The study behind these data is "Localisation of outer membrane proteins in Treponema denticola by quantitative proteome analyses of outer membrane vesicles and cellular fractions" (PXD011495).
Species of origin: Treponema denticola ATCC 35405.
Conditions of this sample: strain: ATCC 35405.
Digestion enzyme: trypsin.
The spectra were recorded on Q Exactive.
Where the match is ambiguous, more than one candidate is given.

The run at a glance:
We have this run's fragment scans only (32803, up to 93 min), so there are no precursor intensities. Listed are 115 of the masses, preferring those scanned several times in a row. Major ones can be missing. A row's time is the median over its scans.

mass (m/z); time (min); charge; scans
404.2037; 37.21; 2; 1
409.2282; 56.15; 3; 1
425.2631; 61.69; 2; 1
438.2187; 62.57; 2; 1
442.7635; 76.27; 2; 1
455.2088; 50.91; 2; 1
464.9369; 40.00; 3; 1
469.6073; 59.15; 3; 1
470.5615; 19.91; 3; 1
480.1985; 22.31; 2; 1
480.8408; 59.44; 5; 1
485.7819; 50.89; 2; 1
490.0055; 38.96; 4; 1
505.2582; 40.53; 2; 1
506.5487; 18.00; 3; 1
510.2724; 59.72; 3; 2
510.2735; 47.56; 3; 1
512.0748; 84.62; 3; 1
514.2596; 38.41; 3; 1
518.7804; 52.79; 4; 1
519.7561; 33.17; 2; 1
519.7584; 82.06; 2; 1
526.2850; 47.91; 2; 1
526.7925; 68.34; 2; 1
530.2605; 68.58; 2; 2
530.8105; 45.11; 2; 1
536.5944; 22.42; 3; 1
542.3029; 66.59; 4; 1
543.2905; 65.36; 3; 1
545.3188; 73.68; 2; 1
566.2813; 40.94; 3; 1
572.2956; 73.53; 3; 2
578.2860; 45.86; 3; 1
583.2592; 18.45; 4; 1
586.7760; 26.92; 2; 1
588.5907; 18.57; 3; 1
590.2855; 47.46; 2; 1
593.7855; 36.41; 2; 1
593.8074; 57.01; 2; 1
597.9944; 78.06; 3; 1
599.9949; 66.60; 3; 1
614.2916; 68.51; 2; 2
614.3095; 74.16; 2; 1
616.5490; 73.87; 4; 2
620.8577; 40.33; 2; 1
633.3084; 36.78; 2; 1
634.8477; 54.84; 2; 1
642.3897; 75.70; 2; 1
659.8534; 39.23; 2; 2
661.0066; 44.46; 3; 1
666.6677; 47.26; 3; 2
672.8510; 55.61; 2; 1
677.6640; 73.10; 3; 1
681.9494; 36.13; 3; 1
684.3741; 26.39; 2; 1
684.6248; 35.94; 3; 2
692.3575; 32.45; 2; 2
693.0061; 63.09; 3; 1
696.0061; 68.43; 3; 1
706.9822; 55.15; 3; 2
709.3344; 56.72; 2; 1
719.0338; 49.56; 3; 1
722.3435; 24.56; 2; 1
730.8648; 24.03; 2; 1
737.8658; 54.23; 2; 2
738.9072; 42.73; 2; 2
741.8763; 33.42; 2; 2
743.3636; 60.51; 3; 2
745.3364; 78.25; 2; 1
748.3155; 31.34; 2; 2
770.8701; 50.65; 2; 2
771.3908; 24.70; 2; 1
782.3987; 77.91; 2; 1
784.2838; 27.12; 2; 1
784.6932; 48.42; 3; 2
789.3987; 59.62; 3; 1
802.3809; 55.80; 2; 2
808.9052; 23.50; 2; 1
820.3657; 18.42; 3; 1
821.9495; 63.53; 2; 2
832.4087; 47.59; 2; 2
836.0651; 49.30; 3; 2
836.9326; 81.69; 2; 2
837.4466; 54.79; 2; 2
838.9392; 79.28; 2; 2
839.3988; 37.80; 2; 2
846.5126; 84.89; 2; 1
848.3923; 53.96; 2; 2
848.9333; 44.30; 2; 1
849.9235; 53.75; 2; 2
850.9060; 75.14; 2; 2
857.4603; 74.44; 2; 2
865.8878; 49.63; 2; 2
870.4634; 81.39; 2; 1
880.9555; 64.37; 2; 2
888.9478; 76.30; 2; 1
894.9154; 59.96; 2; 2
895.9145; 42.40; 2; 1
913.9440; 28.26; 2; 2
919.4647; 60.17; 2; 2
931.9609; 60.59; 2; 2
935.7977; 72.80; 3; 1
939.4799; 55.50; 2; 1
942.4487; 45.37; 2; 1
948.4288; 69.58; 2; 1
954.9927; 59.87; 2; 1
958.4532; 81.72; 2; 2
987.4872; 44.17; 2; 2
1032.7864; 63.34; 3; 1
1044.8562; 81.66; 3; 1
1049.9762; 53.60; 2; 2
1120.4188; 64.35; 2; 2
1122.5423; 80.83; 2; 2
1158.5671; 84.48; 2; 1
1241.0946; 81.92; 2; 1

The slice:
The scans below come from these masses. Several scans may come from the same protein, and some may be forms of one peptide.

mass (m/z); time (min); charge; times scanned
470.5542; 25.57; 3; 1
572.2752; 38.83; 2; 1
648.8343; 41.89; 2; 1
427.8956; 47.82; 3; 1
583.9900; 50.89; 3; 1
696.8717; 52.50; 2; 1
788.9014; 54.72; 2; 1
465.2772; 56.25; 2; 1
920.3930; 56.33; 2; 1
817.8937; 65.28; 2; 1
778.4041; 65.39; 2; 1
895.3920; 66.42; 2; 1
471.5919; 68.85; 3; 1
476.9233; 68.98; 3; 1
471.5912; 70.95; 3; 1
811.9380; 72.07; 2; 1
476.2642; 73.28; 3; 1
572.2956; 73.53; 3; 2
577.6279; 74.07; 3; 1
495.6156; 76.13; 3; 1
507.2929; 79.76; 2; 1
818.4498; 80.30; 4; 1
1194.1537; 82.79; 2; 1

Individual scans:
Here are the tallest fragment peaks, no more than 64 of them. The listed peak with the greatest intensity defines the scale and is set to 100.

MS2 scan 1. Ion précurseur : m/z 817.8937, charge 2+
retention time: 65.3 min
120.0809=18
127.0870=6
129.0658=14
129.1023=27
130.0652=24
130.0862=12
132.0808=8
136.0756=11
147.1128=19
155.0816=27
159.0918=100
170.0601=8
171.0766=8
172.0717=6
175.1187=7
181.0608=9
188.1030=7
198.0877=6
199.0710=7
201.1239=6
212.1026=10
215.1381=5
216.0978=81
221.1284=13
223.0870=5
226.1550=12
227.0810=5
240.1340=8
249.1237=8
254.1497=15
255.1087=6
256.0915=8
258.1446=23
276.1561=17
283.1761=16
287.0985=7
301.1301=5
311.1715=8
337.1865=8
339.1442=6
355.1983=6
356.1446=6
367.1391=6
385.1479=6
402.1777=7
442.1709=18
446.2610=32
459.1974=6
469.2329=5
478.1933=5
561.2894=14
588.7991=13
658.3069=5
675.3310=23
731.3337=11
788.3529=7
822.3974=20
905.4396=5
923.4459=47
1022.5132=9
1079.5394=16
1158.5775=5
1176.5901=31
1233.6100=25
Best candidate: TNWGPGVTFNDGIEK
How sure: confident
Fragment assignments:
  120.0809 F immonium
  127.0870 internal GP-CO
  129.1023 y1-H2O
  130.0862 y1-NH3
  147.1128 y1
  155.0816 internal GP
  159.0918 W immonium
  188.1030 a2
  198.0877 b2-H2O
  199.0710 b2-NH3
  201.1239 internal VT
  212.1026 internal GPG
  216.0978 b2
  221.1284 internal TF-CO
  249.1237 internal TF
  254.1497 internal PGV
  258.1446 y2-H2O
  276.1561 y2
  287.0985 internal NDG
  301.1301 internal NW
  311.1715 internal GPGV
  355.1983 internal PGVT
  385.1479 b3-NH3
  402.1777 b3
  442.1709 b4-NH3
  446.2610 y4
  459.1974 b4
  478.1933 internal TFND
  561.2894 y5
  588.7991 y11²⁺
  658.3069 y6-NH3
  675.3310 y6
  822.3974 y7
  905.4396 y8-H2O
  923.4459 y8
  1022.5132 y9
  1079.5394 y10
  1158.5775 y11-H2O
  1176.5901 y11
  1233.6100 y12

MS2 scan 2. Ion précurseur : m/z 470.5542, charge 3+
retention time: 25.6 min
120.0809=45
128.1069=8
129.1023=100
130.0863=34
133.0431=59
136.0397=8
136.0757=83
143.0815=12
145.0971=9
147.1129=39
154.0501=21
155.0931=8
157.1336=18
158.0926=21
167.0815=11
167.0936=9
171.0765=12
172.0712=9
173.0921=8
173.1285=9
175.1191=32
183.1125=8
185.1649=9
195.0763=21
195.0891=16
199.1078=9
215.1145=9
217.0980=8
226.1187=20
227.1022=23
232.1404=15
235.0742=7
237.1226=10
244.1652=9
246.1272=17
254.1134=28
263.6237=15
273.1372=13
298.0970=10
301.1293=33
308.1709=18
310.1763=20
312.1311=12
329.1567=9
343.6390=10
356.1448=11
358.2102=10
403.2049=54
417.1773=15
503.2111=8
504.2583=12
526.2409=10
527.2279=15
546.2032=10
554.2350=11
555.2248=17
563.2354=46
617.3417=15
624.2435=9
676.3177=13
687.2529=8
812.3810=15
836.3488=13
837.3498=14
Best candidate: SM[Oxidation]GNTNTALGHYK
How sure: leaning
Fragment assignments:
  129.1023 y1-H2O
  130.0863 y1-NH3
  136.0757 Y immonium
  147.1129 y1
  171.0765 b2-CH4SO
  235.0742 b2
  310.1763 y2
  504.2583 y4
  617.3417 y5

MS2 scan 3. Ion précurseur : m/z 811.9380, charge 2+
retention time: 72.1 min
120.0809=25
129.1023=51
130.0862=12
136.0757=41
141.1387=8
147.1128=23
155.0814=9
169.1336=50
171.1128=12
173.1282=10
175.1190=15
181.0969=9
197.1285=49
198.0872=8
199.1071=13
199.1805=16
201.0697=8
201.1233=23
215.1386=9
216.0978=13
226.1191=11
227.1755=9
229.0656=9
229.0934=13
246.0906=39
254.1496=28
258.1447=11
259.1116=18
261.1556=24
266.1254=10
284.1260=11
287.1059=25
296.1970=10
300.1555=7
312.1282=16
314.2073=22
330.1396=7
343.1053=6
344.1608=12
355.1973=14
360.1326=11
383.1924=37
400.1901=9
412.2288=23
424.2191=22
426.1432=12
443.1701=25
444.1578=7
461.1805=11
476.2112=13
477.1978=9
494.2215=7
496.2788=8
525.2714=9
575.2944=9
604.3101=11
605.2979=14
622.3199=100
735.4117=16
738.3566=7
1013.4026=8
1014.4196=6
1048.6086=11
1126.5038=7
Best candidate: MNNTITVIIPTYNK picked at isotope +1
How sure: confident
Fragment assignments:
  129.1023 y1-H2O
  130.0862 y1-NH3
  136.0757 Y immonium
  147.1128 y1
  229.0656 b2-NH3
  246.0906 b2
  261.1556 y2
  296.1970 internal ITV-H2O
  312.1282 internal NNT-H2O
  314.2073 internal ITV
  330.1396 internal NNT
  343.1053 b3-NH3
  360.1326 b3
  424.2191 y3
  443.1701 b4-H2O
  444.1578 b4-NH3
  461.1805 b4
  476.2112 internal PTYN
  525.2714 y4
  604.3101 y5-H2O
  605.2979 y5-NH3
  622.3199 y5
  1048.6086 y9

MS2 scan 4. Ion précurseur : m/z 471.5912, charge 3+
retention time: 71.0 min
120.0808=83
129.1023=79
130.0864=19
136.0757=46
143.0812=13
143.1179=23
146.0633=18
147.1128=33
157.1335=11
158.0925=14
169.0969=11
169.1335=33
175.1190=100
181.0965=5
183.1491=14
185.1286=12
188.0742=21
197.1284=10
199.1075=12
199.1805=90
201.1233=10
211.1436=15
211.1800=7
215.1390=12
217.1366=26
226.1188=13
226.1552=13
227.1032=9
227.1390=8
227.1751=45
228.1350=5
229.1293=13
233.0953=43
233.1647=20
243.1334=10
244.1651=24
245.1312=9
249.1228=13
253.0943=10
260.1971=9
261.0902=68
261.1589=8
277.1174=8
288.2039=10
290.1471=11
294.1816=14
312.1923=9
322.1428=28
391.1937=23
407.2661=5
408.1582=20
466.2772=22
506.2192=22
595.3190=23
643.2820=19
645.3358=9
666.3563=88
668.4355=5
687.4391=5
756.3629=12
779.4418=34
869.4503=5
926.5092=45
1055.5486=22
Best candidate: IIMEFIAEYKR
How sure: confident
Fragment assignments:
  120.0808 F immonium
  136.0757 Y immonium
  157.1335 internal IA-CO
  158.0925 y1-NH3
  175.1190 y1
  185.1286 internal IA
  199.1805 a2
  217.1366 internal IM-CO
  227.1751 b2
  233.0953 internal ME-CO
  233.1647 internal FI-CO
  245.1312 internal IM
  249.1228 internal EF-CO
  261.0902 internal ME
  261.1589 internal FI
  277.1174 internal EF
  408.1582 internal MEF
  466.2772 y3
  595.3190 y4
  666.3563 y5
  779.4418 y6
  926.5092 y7
  1055.5486 y8

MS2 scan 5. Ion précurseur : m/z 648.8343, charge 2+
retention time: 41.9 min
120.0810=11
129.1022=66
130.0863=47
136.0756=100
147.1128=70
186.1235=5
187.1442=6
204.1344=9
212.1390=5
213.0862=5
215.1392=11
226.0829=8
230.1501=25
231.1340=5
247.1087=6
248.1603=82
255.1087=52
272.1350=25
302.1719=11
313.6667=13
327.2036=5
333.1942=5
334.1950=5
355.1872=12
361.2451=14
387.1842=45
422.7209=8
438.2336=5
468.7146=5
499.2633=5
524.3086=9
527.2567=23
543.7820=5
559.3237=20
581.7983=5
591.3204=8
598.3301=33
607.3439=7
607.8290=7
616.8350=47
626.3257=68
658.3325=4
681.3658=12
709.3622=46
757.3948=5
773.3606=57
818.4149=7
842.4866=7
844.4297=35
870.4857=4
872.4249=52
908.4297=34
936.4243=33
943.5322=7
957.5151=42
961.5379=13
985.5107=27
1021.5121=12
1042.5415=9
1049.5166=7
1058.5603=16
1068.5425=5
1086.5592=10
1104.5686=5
Best candidate: DRPSAVM[Oxidation]YLTK
How sure: confident
Fragment assignments:
  129.1022 y1-H2O
  130.0863 y1-NH3
  136.0756 Y immonium
  147.1128 y1
  187.1442 internal LT-CO
  215.1392 internal LT
  230.1501 y2-H2O
  231.1340 y2-NH3
  247.1087 internal VM[Oxidation]
  248.1603 y2
  255.1087 b2-NH3
  272.1350 b2
  313.6667 b6²⁺
  361.2451 y3
  387.1842 b7²⁺
  468.7146 b8²⁺
  499.2633 a5
  524.3086 y4
  527.2567 b5
  559.3237 y10-CH4SO²⁺
  591.3204 y10²⁺
  598.3301 a6
  607.3439 y5-CH4SO
  616.8350 parent-CH4SO²⁺
  626.3257 b6
  709.3622 b7-CH4SO
  773.3606 b7
  872.4249 b8-CH4SO
  908.4297 a8
  936.4243 b8
  961.5379 y9-CH4SO
  985.5107 b9-CH4SO
  1021.5121 a9
  1049.5166 b9
  1086.5592 b10-CH4SO

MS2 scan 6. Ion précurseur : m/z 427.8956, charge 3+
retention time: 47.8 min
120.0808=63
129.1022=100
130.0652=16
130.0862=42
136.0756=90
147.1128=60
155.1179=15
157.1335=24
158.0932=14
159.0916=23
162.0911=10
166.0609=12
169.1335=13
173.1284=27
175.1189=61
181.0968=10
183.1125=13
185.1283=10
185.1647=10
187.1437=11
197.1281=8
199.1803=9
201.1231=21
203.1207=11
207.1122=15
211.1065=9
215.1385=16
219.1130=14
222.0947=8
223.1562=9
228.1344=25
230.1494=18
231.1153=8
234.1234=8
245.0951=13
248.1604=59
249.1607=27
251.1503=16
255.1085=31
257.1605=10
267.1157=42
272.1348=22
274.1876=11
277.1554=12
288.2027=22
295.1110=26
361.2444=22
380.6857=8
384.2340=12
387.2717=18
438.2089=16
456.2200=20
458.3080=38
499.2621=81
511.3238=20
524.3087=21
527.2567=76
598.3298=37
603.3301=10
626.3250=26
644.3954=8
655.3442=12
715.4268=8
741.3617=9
Best candidate: DRPSAVMYLTK picked at isotope +1
How sure: confident
Fragment assignments:
  129.1022 y1-H2O
  130.0862 y1-NH3
  136.0756 Y immonium
  147.1128 y1
  230.1494 y2-H2O
  248.1604 y2
  255.1085 b2-NH3
  272.1348 b2
  361.2444 y3
  438.2089 b4-H2O
  456.2200 b4
  499.2621 a5
  524.3087 y4
  527.2567 b5
  598.3298 a6
  626.3250 b6
  655.3442 y5

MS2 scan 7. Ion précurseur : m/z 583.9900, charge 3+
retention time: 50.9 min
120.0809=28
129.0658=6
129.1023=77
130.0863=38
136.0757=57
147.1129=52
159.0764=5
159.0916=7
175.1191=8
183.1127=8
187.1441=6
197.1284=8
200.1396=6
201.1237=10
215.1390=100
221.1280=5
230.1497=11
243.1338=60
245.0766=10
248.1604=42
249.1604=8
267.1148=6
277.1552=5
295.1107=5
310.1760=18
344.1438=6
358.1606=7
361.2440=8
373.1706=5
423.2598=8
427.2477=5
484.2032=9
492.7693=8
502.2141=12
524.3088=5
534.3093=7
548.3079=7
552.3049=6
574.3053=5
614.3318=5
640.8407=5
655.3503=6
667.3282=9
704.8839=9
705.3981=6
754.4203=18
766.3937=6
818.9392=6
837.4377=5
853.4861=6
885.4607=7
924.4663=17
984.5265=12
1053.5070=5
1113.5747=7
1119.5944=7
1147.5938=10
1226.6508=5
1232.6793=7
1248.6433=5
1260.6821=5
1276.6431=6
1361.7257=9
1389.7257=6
Against scan 5, this peptide measures about 453.29 Da heavier. Shared peaks include scan 5's y1, y2, y3 and y4. Moved by the same mass: that scan's b7 to 1226.6508 (b11 here), b8 to 1389.7257 (b12 here).
Best candidate: IEVKDRPSAVMYLTK
How sure: confident
Fragment assignments:
  129.1023 y1-H2O
  130.0863 y1-NH3
  136.0757 Y immonium
  147.1129 y1
  159.0764 internal SA
  215.1390 a2
  230.1497 y2-H2O
  243.1338 b2
  248.1604 y2
  249.1604 internal YL-CO
  267.1148 internal MY-CO
  277.1552 internal YL
  295.1107 internal MY
  361.2440 y3
  524.3088 y4
  548.3079 b10²⁺
  640.8407 y11²⁺
  655.3503 y5
  704.8839 y12²⁺
  754.4203 y6
  818.9392 y14²⁺
  1226.6508 b11
  1361.7257 a12
  1389.7257 b12

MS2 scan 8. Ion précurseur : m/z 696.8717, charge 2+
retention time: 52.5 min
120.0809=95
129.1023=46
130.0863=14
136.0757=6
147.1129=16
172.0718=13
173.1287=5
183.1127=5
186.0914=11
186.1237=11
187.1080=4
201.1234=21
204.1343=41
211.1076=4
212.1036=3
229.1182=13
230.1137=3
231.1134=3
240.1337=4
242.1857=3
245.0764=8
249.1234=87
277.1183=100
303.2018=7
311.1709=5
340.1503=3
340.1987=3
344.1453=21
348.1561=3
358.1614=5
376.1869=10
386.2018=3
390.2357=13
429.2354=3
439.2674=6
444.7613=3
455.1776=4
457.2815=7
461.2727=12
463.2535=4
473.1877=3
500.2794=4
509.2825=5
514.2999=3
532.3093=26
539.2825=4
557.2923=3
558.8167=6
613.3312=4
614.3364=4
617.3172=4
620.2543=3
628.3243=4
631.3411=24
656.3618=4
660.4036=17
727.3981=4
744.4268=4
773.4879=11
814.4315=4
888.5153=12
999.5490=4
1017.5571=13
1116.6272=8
Best candidate: FEVEDLKAASVGK
How sure: confident
Fragment assignments:
  120.0809 F immonium
  129.1023 y1-H2O
  130.0863 y1-NH3
  147.1129 y1
  186.1237 y2-H2O
  187.1080 y2-NH3
  201.1234 internal EV-CO
  204.1343 y2
  211.1076 internal EV-H2O
  212.1036 internal AAS-H2O
  229.1182 internal EV
  230.1137 internal AAS
  242.1857 internal LK
  245.0764 internal ED
  249.1234 a2
  277.1183 b2
  303.2018 y3
  340.1503 internal EVE-H2O
  344.1453 internal VED
  358.1614 internal EVE
  376.1869 b3
  390.2357 y4
  444.7613 y9²⁺
  461.2727 y5
  473.1877 internal EVED
  500.2794 y10-H2O²⁺
  509.2825 y10²⁺
  514.2999 y6-H2O
  532.3093 y6
  558.8167 y11²⁺
  614.3364 y12-H2O²⁺
  620.2543 b5
  660.4036 y7
  773.4879 y8
  888.5153 y9
  999.5490 y10-H2O
  1017.5571 y10
  1116.6272 y11

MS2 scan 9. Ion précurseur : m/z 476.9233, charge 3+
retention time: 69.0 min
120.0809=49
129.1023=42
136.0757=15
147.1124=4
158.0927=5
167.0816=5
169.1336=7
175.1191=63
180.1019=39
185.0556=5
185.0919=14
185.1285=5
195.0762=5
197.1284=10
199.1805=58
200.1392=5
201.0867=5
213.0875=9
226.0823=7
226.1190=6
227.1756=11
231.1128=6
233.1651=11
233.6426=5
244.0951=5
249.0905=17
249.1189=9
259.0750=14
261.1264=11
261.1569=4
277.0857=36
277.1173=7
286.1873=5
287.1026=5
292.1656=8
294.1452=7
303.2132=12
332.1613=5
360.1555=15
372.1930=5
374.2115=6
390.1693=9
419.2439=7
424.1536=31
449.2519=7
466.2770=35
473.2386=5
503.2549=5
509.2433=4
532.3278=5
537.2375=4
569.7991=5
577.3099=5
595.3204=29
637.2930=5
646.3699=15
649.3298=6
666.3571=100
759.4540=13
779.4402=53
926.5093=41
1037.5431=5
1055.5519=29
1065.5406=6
Compared with scan 4, the neutral mass is about 16.00 Da heavier. Recurring here: scan 4's b2, y1, y3, y4, y5, y6, y7 and y8.
Best candidate: IIM[Oxidation]EFIAEYKR
How sure: confident
Fragment assignments:
  120.0809 F immonium
  136.0757 Y immonium
  158.0927 y1-NH3
  175.1191 y1
  185.1285 internal IA
  199.1805 a2
  201.0867 internal AE
  227.1756 b2
  233.6426 y3²⁺
  249.0905 internal M[Oxidation]E-CO
  259.0750 internal M[Oxidation]E-H2O
  261.1264 internal IM[Oxidation]
  277.0857 internal M[Oxidation]E
  277.1173 internal EF
  286.1873 y2-NH3
  292.1656 internal YK
  303.2132 y2
  374.2115 b3
  390.1693 internal IM[Oxidation]E
  424.1536 internal M[Oxidation]EF
  449.2519 y3-NH3
  466.2770 y3
  503.2549 b4
  537.2375 internal IM[Oxidation]EF
  577.3099 y4-H2O
  595.3204 y4
  649.3298 y5-NH3
  666.3571 y5
  779.4402 y6
  926.5093 y7
  1037.5431 y8-H2O
  1055.5519 y8

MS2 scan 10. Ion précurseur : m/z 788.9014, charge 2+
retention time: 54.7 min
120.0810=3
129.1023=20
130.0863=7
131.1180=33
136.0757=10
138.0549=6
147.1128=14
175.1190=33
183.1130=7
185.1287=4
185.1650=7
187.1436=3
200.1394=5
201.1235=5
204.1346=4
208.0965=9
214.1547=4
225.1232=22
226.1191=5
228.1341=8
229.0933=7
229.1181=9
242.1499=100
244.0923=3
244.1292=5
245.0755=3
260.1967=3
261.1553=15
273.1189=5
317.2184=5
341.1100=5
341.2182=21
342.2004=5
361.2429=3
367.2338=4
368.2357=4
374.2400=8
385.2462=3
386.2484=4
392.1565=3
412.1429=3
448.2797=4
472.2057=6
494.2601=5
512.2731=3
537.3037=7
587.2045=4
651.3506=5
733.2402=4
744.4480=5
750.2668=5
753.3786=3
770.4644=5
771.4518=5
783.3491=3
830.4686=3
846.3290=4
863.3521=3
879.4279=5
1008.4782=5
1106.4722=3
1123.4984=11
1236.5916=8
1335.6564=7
Best candidate: LQVIDENNNYLNK
How sure: confident
Fragment assignments:
  129.1023 y1-H2O
  130.0863 y1-NH3
  136.0757 Y immonium
  147.1128 y1
  200.1394 internal QV-CO
  201.1235 internal ID-CO
  214.1547 a2
  225.1232 b2-NH3
  228.1341 internal QV
  229.0933 internal NN
  229.1181 internal ID
  242.1499 b2
  244.0923 internal EN
  244.1292 y2-NH3
  245.0755 internal DE
  261.1553 y2
  341.2182 b3
  374.2400 y3
  392.1565 internal NNY
  472.2057 internal IDEN
  537.3037 y4
  651.3506 y5
  879.4279 y7
  1008.4782 y8
  1106.4722 y9-NH3
  1123.4984 y9
  1236.5916 y10
  1335.6564 y11

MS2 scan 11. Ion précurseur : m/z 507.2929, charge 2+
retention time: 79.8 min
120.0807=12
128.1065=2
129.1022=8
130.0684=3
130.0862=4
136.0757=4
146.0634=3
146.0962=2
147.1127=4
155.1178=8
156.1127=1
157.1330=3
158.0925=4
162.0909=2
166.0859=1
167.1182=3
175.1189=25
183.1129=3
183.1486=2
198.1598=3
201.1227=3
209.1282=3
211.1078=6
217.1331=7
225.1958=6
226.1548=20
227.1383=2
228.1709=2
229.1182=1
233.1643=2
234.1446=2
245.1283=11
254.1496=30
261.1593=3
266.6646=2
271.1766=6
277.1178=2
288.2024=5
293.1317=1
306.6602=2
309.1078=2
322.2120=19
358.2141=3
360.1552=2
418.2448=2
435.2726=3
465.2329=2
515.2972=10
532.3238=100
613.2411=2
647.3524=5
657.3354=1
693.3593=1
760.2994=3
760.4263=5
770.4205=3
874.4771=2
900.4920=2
Best candidate: no peptide assigned

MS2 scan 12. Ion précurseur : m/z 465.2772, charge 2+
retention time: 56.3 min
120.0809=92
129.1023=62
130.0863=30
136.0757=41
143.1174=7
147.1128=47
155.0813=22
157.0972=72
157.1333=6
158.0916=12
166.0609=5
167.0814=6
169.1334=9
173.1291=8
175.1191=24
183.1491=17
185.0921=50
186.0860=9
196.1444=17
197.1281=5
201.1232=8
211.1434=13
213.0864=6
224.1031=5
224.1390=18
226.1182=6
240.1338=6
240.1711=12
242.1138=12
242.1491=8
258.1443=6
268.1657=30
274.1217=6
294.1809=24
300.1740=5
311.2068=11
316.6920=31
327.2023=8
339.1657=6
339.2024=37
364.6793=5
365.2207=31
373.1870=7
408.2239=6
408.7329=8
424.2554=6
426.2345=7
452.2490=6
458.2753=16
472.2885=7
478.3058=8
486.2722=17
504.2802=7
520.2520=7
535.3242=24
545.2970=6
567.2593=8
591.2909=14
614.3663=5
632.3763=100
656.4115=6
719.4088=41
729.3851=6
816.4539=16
Best candidate: IPSPGIAFK
How sure: confident
Fragment assignments:
  120.0809 F immonium
  129.1023 y1-H2O
  130.0863 y1-NH3
  147.1128 y1
  155.0813 internal PG
  157.0972 internal PS-CO
  167.0814 internal PS-H2O
  183.1491 a2
  185.0921 internal PS
  211.1434 b2
  224.1031 internal SPG-H2O
  242.1138 internal SPG
  242.1491 internal GIA
  268.1657 y5²⁺
  294.1809 y2
  316.6920 y6²⁺
  339.1657 internal PSPG
  339.2024 internal PGIA
  365.2207 y3
  408.7329 y8²⁺
  424.2554 a5
  452.2490 b5
  478.3058 y4
  486.2722 internal PGIAF
  535.3242 y5
  632.3763 y6
  719.4088 y7
  816.4539 y8

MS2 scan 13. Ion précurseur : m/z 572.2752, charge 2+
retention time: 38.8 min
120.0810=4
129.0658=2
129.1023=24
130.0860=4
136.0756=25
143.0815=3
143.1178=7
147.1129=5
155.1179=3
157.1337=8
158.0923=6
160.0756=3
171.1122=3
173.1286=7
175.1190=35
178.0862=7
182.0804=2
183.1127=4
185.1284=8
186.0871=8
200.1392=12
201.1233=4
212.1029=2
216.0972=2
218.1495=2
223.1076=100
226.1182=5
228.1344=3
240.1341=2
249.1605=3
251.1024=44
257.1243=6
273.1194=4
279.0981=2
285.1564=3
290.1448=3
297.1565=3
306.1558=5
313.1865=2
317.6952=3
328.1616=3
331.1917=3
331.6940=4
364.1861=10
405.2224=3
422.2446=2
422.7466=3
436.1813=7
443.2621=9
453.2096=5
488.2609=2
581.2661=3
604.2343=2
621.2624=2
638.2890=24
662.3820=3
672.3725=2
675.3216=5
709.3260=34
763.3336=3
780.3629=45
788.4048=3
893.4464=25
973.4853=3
Best candidate: SYLAAGQYDR
How sure: confident
Fragment assignments:
  129.0658 internal AG
  136.0756 Y immonium
  143.0815 internal AA
  157.1337 internal LA-CO
  158.0923 y1-NH3
  175.1190 y1
  185.1284 internal LA
  186.0871 internal GQ
  223.1076 a2
  251.1024 b2
  257.1243 internal AGQ
  273.1194 y2-NH3
  279.0981 internal YD
  290.1448 y2
  313.1865 internal LAAG
  328.1616 internal AAGQ
  364.1861 b3
  436.1813 y3-NH3
  453.2096 y3
  581.2661 y4
  621.2624 y5-NH3
  638.2890 y5
  709.3260 y6
  763.3336 y7-NH3
  780.3629 y7
  893.4464 y8

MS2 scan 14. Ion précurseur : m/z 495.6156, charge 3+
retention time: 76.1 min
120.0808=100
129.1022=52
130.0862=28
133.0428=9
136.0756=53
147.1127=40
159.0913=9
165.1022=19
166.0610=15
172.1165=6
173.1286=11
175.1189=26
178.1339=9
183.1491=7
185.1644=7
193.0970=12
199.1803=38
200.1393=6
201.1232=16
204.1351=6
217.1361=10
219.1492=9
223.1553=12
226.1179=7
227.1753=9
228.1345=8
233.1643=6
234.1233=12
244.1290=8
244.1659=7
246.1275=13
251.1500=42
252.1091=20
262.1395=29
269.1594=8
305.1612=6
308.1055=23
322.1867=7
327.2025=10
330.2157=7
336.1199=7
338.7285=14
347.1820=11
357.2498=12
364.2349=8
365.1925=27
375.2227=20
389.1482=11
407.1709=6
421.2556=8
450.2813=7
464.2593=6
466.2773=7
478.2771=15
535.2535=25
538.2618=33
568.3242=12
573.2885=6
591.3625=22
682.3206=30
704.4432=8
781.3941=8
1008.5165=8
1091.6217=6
Best candidate: LLLHNLVFC[Carbamidomethyl]LDK
How sure: confident
Fragment assignments:
  120.0808 F immonium
  129.1022 y1-H2O
  130.0862 y1-NH3
  133.0428 C(cam) immonium
  147.1127 y1
  199.1803 a2
  227.1753 b2
  244.1290 y2-H2O
  262.1395 y2
  327.2025 internal NLV
  364.2349 internal LLH
  365.1925 internal LHN
  375.2227 y3
  389.1482 internal C[Carbamidomethyl]LD
  407.1709 internal VFC[Carbamidomethyl]
  464.2593 internal HNLV
  478.2771 internal LLHN
  535.2535 y4
  573.2885 y9²⁺
  591.3625 b5
  682.3206 y5
  704.4432 b6
  781.3941 y6
  1008.5165 y8

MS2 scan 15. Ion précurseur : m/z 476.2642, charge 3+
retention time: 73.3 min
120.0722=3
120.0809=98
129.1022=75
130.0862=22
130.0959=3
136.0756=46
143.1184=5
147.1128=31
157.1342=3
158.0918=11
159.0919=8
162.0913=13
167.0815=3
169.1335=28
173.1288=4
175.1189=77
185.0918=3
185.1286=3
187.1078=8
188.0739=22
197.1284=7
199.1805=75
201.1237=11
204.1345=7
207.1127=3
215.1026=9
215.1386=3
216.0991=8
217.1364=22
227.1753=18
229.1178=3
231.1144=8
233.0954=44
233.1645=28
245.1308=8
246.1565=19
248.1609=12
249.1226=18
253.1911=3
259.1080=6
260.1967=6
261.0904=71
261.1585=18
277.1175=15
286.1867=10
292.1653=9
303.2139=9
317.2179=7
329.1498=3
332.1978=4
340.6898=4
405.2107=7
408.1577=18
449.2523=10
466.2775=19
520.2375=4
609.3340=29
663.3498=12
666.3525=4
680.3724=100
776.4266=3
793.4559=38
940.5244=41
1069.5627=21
Compared with scan 4, this peptide measures about 14.02 Da heavier. Shared peaks include that scan's b2, y1 and y3. Shifted by that mass: scan 4's y4 to 609.3340, y5 to 680.3724, y6 to 793.4559, y7 to 940.5244, y8 to 1069.5627.
Best candidate: IIMEFIAE[Methyl]YKR
How sure: fairly confident
Fragment assignments:
  120.0809 F immonium
  136.0756 Y immonium
  157.1342 internal IA-CO
  158.0918 y1-NH3
  175.1189 y1
  185.1286 internal IA
  187.1078 internal AE[Methyl]-CO
  199.1805 a2
  215.1026 internal AE[Methyl]
  217.1364 internal IM-CO
  227.1753 b2
  233.0954 internal ME-CO
  233.1645 internal FI-CO
  245.1308 internal IM
  249.1226 internal EF-CO
  259.1080 internal EF-H2O
  261.0904 internal ME
  261.1585 internal FI
  277.1175 internal EF
  286.1867 y2-NH3
  292.1653 internal YK
  303.2139 y2
  332.1978 internal FIA
  340.6898 y5²⁺
  408.1577 internal MEF
  449.2523 y3-NH3
  466.2775 y3
  609.3340 y4
  663.3498 y5-NH3
  680.3724 y5
  776.4266 y6-NH3
  793.4559 y6
  940.5244 y7
  1069.5627 y8

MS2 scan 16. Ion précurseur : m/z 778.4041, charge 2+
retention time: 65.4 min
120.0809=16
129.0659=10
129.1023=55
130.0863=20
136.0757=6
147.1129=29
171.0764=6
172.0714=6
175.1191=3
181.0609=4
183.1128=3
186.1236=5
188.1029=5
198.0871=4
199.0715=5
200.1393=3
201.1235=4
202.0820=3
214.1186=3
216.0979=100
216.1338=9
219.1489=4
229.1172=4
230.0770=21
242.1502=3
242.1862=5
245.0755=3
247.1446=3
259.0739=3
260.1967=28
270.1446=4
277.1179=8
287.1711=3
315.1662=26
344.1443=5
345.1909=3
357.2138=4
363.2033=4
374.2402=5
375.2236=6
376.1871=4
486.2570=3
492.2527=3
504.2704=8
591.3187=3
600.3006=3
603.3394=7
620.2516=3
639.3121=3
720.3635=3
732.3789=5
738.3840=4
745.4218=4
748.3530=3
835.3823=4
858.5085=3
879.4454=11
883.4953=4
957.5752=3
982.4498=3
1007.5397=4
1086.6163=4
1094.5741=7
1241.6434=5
Best candidate: TNVFSKFEVEDLK
How sure: confident
Fragment assignments:
  120.0809 F immonium
  129.1023 y1-H2O
  130.0863 y1-NH3
  147.1129 y1
  186.1236 internal NV-CO
  188.1029 a2
  198.0871 b2-H2O
  199.0715 b2-NH3
  201.1235 internal EV-CO
  214.1186 internal NV
  216.0979 b2
  216.1338 internal SK
  219.1489 internal VF-CO
  229.1172 internal EV
  242.1862 y2-H2O
  245.0755 internal ED
  247.1446 internal VF
  260.1967 y2
  277.1179 internal FE
  287.1711 a3
  315.1662 b3
  344.1443 internal VED
  345.1909 internal FSK-H2O
  357.2138 y3-H2O
  363.2033 internal FSK
  375.2236 y3
  376.1871 internal FEV
  486.2570 y4-H2O
  504.2704 y4
  603.3394 y5
  732.3789 y6
  879.4454 y7
  1007.5397 y8
  1094.5741 y9
  1241.6434 y10

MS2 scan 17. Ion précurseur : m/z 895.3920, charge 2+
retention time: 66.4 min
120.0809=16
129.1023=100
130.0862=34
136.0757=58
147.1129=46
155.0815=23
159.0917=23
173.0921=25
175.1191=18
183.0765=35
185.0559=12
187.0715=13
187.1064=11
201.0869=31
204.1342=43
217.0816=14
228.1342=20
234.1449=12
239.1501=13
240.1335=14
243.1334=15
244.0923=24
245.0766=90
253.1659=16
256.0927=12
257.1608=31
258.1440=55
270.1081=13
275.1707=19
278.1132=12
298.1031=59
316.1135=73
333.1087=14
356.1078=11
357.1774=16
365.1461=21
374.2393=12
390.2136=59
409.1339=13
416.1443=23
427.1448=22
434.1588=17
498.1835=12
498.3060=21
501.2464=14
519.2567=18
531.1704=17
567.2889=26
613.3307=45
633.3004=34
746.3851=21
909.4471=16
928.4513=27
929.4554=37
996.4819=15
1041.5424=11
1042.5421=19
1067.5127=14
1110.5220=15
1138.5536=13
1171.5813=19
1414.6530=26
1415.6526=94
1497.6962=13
Best candidate: EADEAYNSYLNEWGK picked at isotope +1
How sure: confident
Fragment assignments:
  129.1023 y1-H2O
  130.0862 y1-NH3
  136.0757 Y immonium
  147.1129 y1
  159.0917 W immonium
  173.0921 a2
  183.0765 b2-H2O
  187.1064 y2-NH3
  201.0869 b2
  204.1342 y2
  298.1031 b3-H2O
  316.1135 b3
  357.1774 internal LNE
  365.1461 internal YNS
  390.2136 y3
  427.1448 b4-H2O
  498.1835 b5-H2O
  501.2464 y4-H2O
  519.2567 y4
  633.3004 y5
  746.3851 y6
  909.4471 y7
  996.4819 y8
  1110.5220 y9

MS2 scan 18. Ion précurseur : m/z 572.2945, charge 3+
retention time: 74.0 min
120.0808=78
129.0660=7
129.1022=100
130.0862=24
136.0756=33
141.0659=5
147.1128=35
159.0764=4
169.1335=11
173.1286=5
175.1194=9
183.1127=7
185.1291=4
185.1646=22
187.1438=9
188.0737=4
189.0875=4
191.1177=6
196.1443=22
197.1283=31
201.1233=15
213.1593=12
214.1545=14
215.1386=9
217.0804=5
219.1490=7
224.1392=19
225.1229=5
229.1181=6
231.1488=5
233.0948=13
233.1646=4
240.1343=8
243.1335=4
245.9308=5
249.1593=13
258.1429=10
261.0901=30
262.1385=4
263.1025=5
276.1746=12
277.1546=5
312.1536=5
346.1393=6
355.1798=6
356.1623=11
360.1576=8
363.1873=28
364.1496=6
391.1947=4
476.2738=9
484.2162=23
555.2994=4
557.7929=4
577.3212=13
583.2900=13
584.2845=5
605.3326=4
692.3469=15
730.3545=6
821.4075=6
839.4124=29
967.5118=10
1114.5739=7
Best candidate: QLMEVFKFDTISEK
How sure: confident
Fragment assignments:
  120.0808 F immonium
  129.1022 y1-H2O
  130.0862 y1-NH3
  147.1128 y1
  173.1286 internal IS-CO
  183.1127 internal IS-H2O
  187.1438 internal TI-CO
  189.0875 internal DT-CO
  197.1283 internal TI-H2O
  201.1233 internal IS
  214.1545 a2
  215.1386 internal TI
  217.0804 internal DT
  224.1392 b2-H2O
  225.1229 b2-NH3
  229.1181 internal EV
  233.0948 internal ME-CO
  258.1429 y2-H2O
  261.0901 internal ME
  263.1025 internal FD
  346.1393 internal FDT-H2O
  355.1798 b3-H2O
  356.1623 b3-NH3
  360.1576 internal MEV
  363.1873 y3
  364.1496 internal FDT
  391.1947 internal KFD
  476.2738 y4
  484.2162 b4-H2O
  557.7929 y9²⁺
  577.3212 y5
  583.2900 b5-H2O
  692.3469 y6
  730.3545 b6-H2O
  821.4075 y7-H2O
  839.4124 y7
  967.5118 y8
  1114.5739 y9

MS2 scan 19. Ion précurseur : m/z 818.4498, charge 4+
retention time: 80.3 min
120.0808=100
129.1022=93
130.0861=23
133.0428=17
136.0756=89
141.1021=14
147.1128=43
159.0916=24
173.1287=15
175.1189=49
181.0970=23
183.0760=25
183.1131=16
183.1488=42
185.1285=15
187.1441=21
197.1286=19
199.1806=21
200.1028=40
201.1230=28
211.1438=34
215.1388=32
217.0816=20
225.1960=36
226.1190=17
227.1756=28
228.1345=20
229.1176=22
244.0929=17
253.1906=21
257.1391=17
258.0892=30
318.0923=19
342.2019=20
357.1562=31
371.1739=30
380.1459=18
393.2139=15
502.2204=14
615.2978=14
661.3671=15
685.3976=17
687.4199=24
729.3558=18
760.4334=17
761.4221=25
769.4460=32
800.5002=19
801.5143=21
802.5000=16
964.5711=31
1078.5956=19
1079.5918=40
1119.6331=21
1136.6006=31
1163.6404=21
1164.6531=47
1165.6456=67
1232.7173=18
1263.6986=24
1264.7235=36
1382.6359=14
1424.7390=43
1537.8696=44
Best candidate: AQSEYVTLIASDDILLPAHLELVINEFKK picked at isotope +1
How sure: fairly confident
Fragment assignments:
  120.0808 F immonium
  129.1022 y1-H2O
  130.0861 y1-NH3
  136.0756 Y immonium
  147.1128 y1
  183.0760 b2-NH3
  200.1028 b2
  318.0923 internal SDD
  342.2019 internal DIL
  380.1459 internal SEY
  661.3671 internal PAHLEL
  685.3976 y11²⁺
  760.4334 y6-H2O
  761.4221 y6-NH3
  769.4460 y13²⁺
  1119.6331 y9
  1232.7173 y10
  1424.7390 b26²⁺
  1537.8696 y13

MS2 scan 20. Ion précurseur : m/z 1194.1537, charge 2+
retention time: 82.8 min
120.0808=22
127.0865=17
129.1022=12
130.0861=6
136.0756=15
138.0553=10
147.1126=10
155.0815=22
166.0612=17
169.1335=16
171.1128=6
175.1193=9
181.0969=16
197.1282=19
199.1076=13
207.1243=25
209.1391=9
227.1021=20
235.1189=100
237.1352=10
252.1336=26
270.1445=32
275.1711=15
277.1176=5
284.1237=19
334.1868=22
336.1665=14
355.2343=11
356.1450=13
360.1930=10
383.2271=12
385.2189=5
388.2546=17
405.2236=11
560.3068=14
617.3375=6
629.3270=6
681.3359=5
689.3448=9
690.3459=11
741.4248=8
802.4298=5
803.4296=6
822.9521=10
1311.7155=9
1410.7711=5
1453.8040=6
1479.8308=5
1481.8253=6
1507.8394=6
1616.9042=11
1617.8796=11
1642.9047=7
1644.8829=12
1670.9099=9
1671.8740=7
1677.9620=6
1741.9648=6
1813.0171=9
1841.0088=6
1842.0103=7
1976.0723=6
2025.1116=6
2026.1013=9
Best candidate: no confident match

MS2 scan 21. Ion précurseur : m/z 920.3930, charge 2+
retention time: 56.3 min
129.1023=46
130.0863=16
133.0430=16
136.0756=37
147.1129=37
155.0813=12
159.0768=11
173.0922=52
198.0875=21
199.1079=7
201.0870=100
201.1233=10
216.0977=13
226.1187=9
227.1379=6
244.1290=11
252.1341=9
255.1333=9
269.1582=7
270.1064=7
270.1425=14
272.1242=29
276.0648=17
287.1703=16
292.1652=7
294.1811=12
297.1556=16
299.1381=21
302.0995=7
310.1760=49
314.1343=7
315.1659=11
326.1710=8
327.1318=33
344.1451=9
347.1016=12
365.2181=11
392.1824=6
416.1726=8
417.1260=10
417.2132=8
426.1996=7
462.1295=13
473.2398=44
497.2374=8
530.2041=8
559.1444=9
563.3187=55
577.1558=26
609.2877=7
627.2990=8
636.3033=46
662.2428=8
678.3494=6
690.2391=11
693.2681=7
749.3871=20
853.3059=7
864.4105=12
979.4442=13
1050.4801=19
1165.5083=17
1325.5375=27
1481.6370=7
Best candidate: AEASGVC[Carbamidomethyl]DADDIYYYK
How sure: confident
Fragment assignments:
  129.1023 y1-H2O
  130.0863 y1-NH3
  133.0430 C(cam) immonium
  136.0756 Y immonium
  147.1129 y1
  159.0768 internal AS
  173.0922 a2
  198.0875 internal ASG-H2O
  201.0870 b2
  216.0977 internal ASG
  244.1290 a3
  272.1242 b3
  276.0648 internal C[Carbamidomethyl]D
  292.1652 y2-H2O
  299.1381 internal YY-CO
  302.0995 internal DAD
  310.1760 y2
  315.1659 internal ASGV
  327.1318 internal YY
  344.1451 internal DDI
  347.1016 internal C[Carbamidomethyl]DA
  392.1824 internal DIY
  417.1260 internal DADD
  462.1295 internal C[Carbamidomethyl]DAD
  473.2398 y3
  497.2374 b6-H2O
  636.3033 y4
  749.3871 y5
  864.4105 y6
  979.4442 y7
  1050.4801 y8
  1165.5083 y9
  1325.5375 y10
  1481.6370 y12

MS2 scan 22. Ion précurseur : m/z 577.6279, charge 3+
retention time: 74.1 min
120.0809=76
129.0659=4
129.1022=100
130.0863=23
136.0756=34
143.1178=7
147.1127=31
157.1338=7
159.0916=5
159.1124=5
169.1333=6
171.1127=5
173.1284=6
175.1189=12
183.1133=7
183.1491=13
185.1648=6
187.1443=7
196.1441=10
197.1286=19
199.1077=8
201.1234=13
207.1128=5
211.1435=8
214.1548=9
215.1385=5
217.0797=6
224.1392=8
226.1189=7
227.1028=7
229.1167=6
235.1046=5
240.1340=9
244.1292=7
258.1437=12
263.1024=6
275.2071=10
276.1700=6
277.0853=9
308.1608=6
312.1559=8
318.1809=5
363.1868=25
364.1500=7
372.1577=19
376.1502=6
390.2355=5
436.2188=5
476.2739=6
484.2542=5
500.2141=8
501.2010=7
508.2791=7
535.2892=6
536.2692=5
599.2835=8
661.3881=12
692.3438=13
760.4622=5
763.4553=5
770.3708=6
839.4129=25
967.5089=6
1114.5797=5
Compared with scan 18, the neutral mass is about 16.00 Da heavier. Recurring here: that scan's y1, y3, y4, y6, y7, y8 and y9.
Best candidate: QLM[Oxidation]EVFKFDTISEK
How sure: confident
Fragment assignments:
  120.0809 F immonium
  129.1022 y1-H2O
  130.0863 y1-NH3
  147.1127 y1
  214.1548 a2
  224.1392 b2-H2O
  258.1437 y2-H2O
  363.1868 y3
  364.1500 internal FDT
  372.1577 b3-NH3
  376.1502 internal M[Oxidation]EV
  476.2739 y4
  484.2542 y8²⁺
  500.2141 b4-H2O
  501.2010 b4-NH3
  599.2835 b5-H2O
  692.3438 y6
  839.4129 y7
  967.5089 y8
  1114.5797 y9

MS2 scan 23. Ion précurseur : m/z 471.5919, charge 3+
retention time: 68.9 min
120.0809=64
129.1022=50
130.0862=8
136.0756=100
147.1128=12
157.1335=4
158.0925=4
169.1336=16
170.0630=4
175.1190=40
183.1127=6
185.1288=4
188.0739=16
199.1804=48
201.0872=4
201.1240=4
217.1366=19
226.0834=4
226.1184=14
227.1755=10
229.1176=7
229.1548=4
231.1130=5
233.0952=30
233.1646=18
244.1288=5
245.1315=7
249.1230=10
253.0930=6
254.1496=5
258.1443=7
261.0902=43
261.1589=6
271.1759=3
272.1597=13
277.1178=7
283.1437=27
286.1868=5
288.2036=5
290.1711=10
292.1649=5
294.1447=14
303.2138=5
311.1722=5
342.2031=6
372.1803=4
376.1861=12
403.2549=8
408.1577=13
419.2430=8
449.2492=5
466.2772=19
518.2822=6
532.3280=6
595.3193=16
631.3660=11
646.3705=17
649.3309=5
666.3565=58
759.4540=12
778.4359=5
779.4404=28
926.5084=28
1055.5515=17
The same precursor as scan 4, but 2 min earlier. Shared peaks include scan 4's b2, y1, y3, y4, y5, y6, y7 and y8.
Best candidate: IIMEFIAEYKR
How sure: confident
Fragment assignments:
  120.0809 F immonium
  136.0756 Y immonium
  157.1335 internal IA-CO
  158.0925 y1-NH3
  175.1190 y1
  185.1288 internal IA
  199.1804 a2
  201.0872 internal AE
  217.1366 internal IM-CO
  227.1755 b2
  233.0952 internal ME-CO
  233.1646 internal FI-CO
  245.1315 internal IM
  249.1230 internal EF-CO
  261.0902 internal ME
  261.1589 internal FI
  277.1178 internal EF
  286.1868 y2-NH3
  292.1649 internal YK
  303.2138 y2
  408.1577 internal MEF
  449.2492 y3-NH3
  466.2772 y3
  595.3193 y4
  649.3309 y5-NH3
  666.3565 y5
  779.4404 y6
  926.5084 y7
  1055.5515 y8

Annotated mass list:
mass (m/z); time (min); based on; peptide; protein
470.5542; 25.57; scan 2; SM[Oxidation]GNTNTALGHYK (uncertain); TPR domain protein (Q73RP2), if the peptide is right
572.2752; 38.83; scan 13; SYLAAGQYDR; TPR domain protein (Q73RP2)
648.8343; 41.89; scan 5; DRPSAVM[Oxidation]YLTK; Uncharacterized protein (Q73NB8)
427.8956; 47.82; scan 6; DRPSAVMYLTK picked at isotope +1; Uncharacterized protein (Q73NB8)
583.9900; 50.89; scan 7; IEVKDRPSAVMYLTK; Uncharacterized protein (Q73NB8)
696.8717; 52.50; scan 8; FEVEDLKAASVGK; Uncharacterized protein (Q73NB8)
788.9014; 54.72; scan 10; LQVIDENNNYLNK; Glycosyl transferase, group 2 family protein (Q73MT5)
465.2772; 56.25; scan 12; IPSPGIAFK; Glycosyl transferase, group 2 family protein (Q73MT5)
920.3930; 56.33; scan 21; AEASGVC[Carbamidomethyl]DADDIYYYK; TPR domain protein (Q73RP2)
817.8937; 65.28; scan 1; TNWGPGVTFNDGIEK; Glycosyl transferase, group 2 family protein (Q73MT5)
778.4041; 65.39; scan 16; TNVFSKFEVEDLK; Uncharacterized protein (Q73NB8)
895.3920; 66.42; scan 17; EADEAYNSYLNEWGK picked at isotope +1; TPR domain protein (Q73RP2)
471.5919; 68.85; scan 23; IIMEFIAEYKR; Uncharacterized protein (Q73NB8)
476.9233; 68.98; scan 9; IIM[Oxidation]EFIAEYKR; Uncharacterized protein (Q73NB8)
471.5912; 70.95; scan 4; IIMEFIAEYKR; Uncharacterized protein (Q73NB8)
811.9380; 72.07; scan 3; MNNTITVIIPTYNK picked at isotope +1; Glycosyl transferase, group 2 family protein (Q73MT5)
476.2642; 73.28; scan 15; IIMEFIAE[Methyl]YKR; Uncharacterized protein (Q73NB8)
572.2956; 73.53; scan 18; QLMEVFKFDTISEK; -
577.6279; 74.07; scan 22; QLM[Oxidation]EVFKFDTISEK; -
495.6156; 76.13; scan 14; LLLHNLVFC[Carbamidomethyl]LDK; TPR domain protein (Q73RP2)
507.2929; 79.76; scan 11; unlabelled; -
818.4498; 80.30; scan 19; AQSEYVTLIASDDILLPAHLELVINEFKK picked at isotope +1; Glycosyl transferase, group 2 family protein (Q73MT5)
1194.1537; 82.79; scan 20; unlabelled; -

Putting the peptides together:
- Scans 1, 3, 10, 12 and 19: 5 peptides of Glycosyl transferase, group 2 family protein (TDE_1422, Q73MT5). These scans cover residues 1-14, 65-108, 119-131 and 154-162 of its 341 residues.
- Scans 4, 5, 6, 7, 8, 9, 15, 16 and 23: 5 peptides of Uncharacterized protein (TDE_1237, Q73NB8). These scans cover residues 33-47 and 78-107 of its 122 residues.
- Scans 13, 14, 17 and 21: 4 peptides of TPR domain protein (TDE_0043, Q73RP2). These scans cover residues 102-111, 368-383, 464-478 and 548-559 of its 627 residues. Scan 2 may belong here too.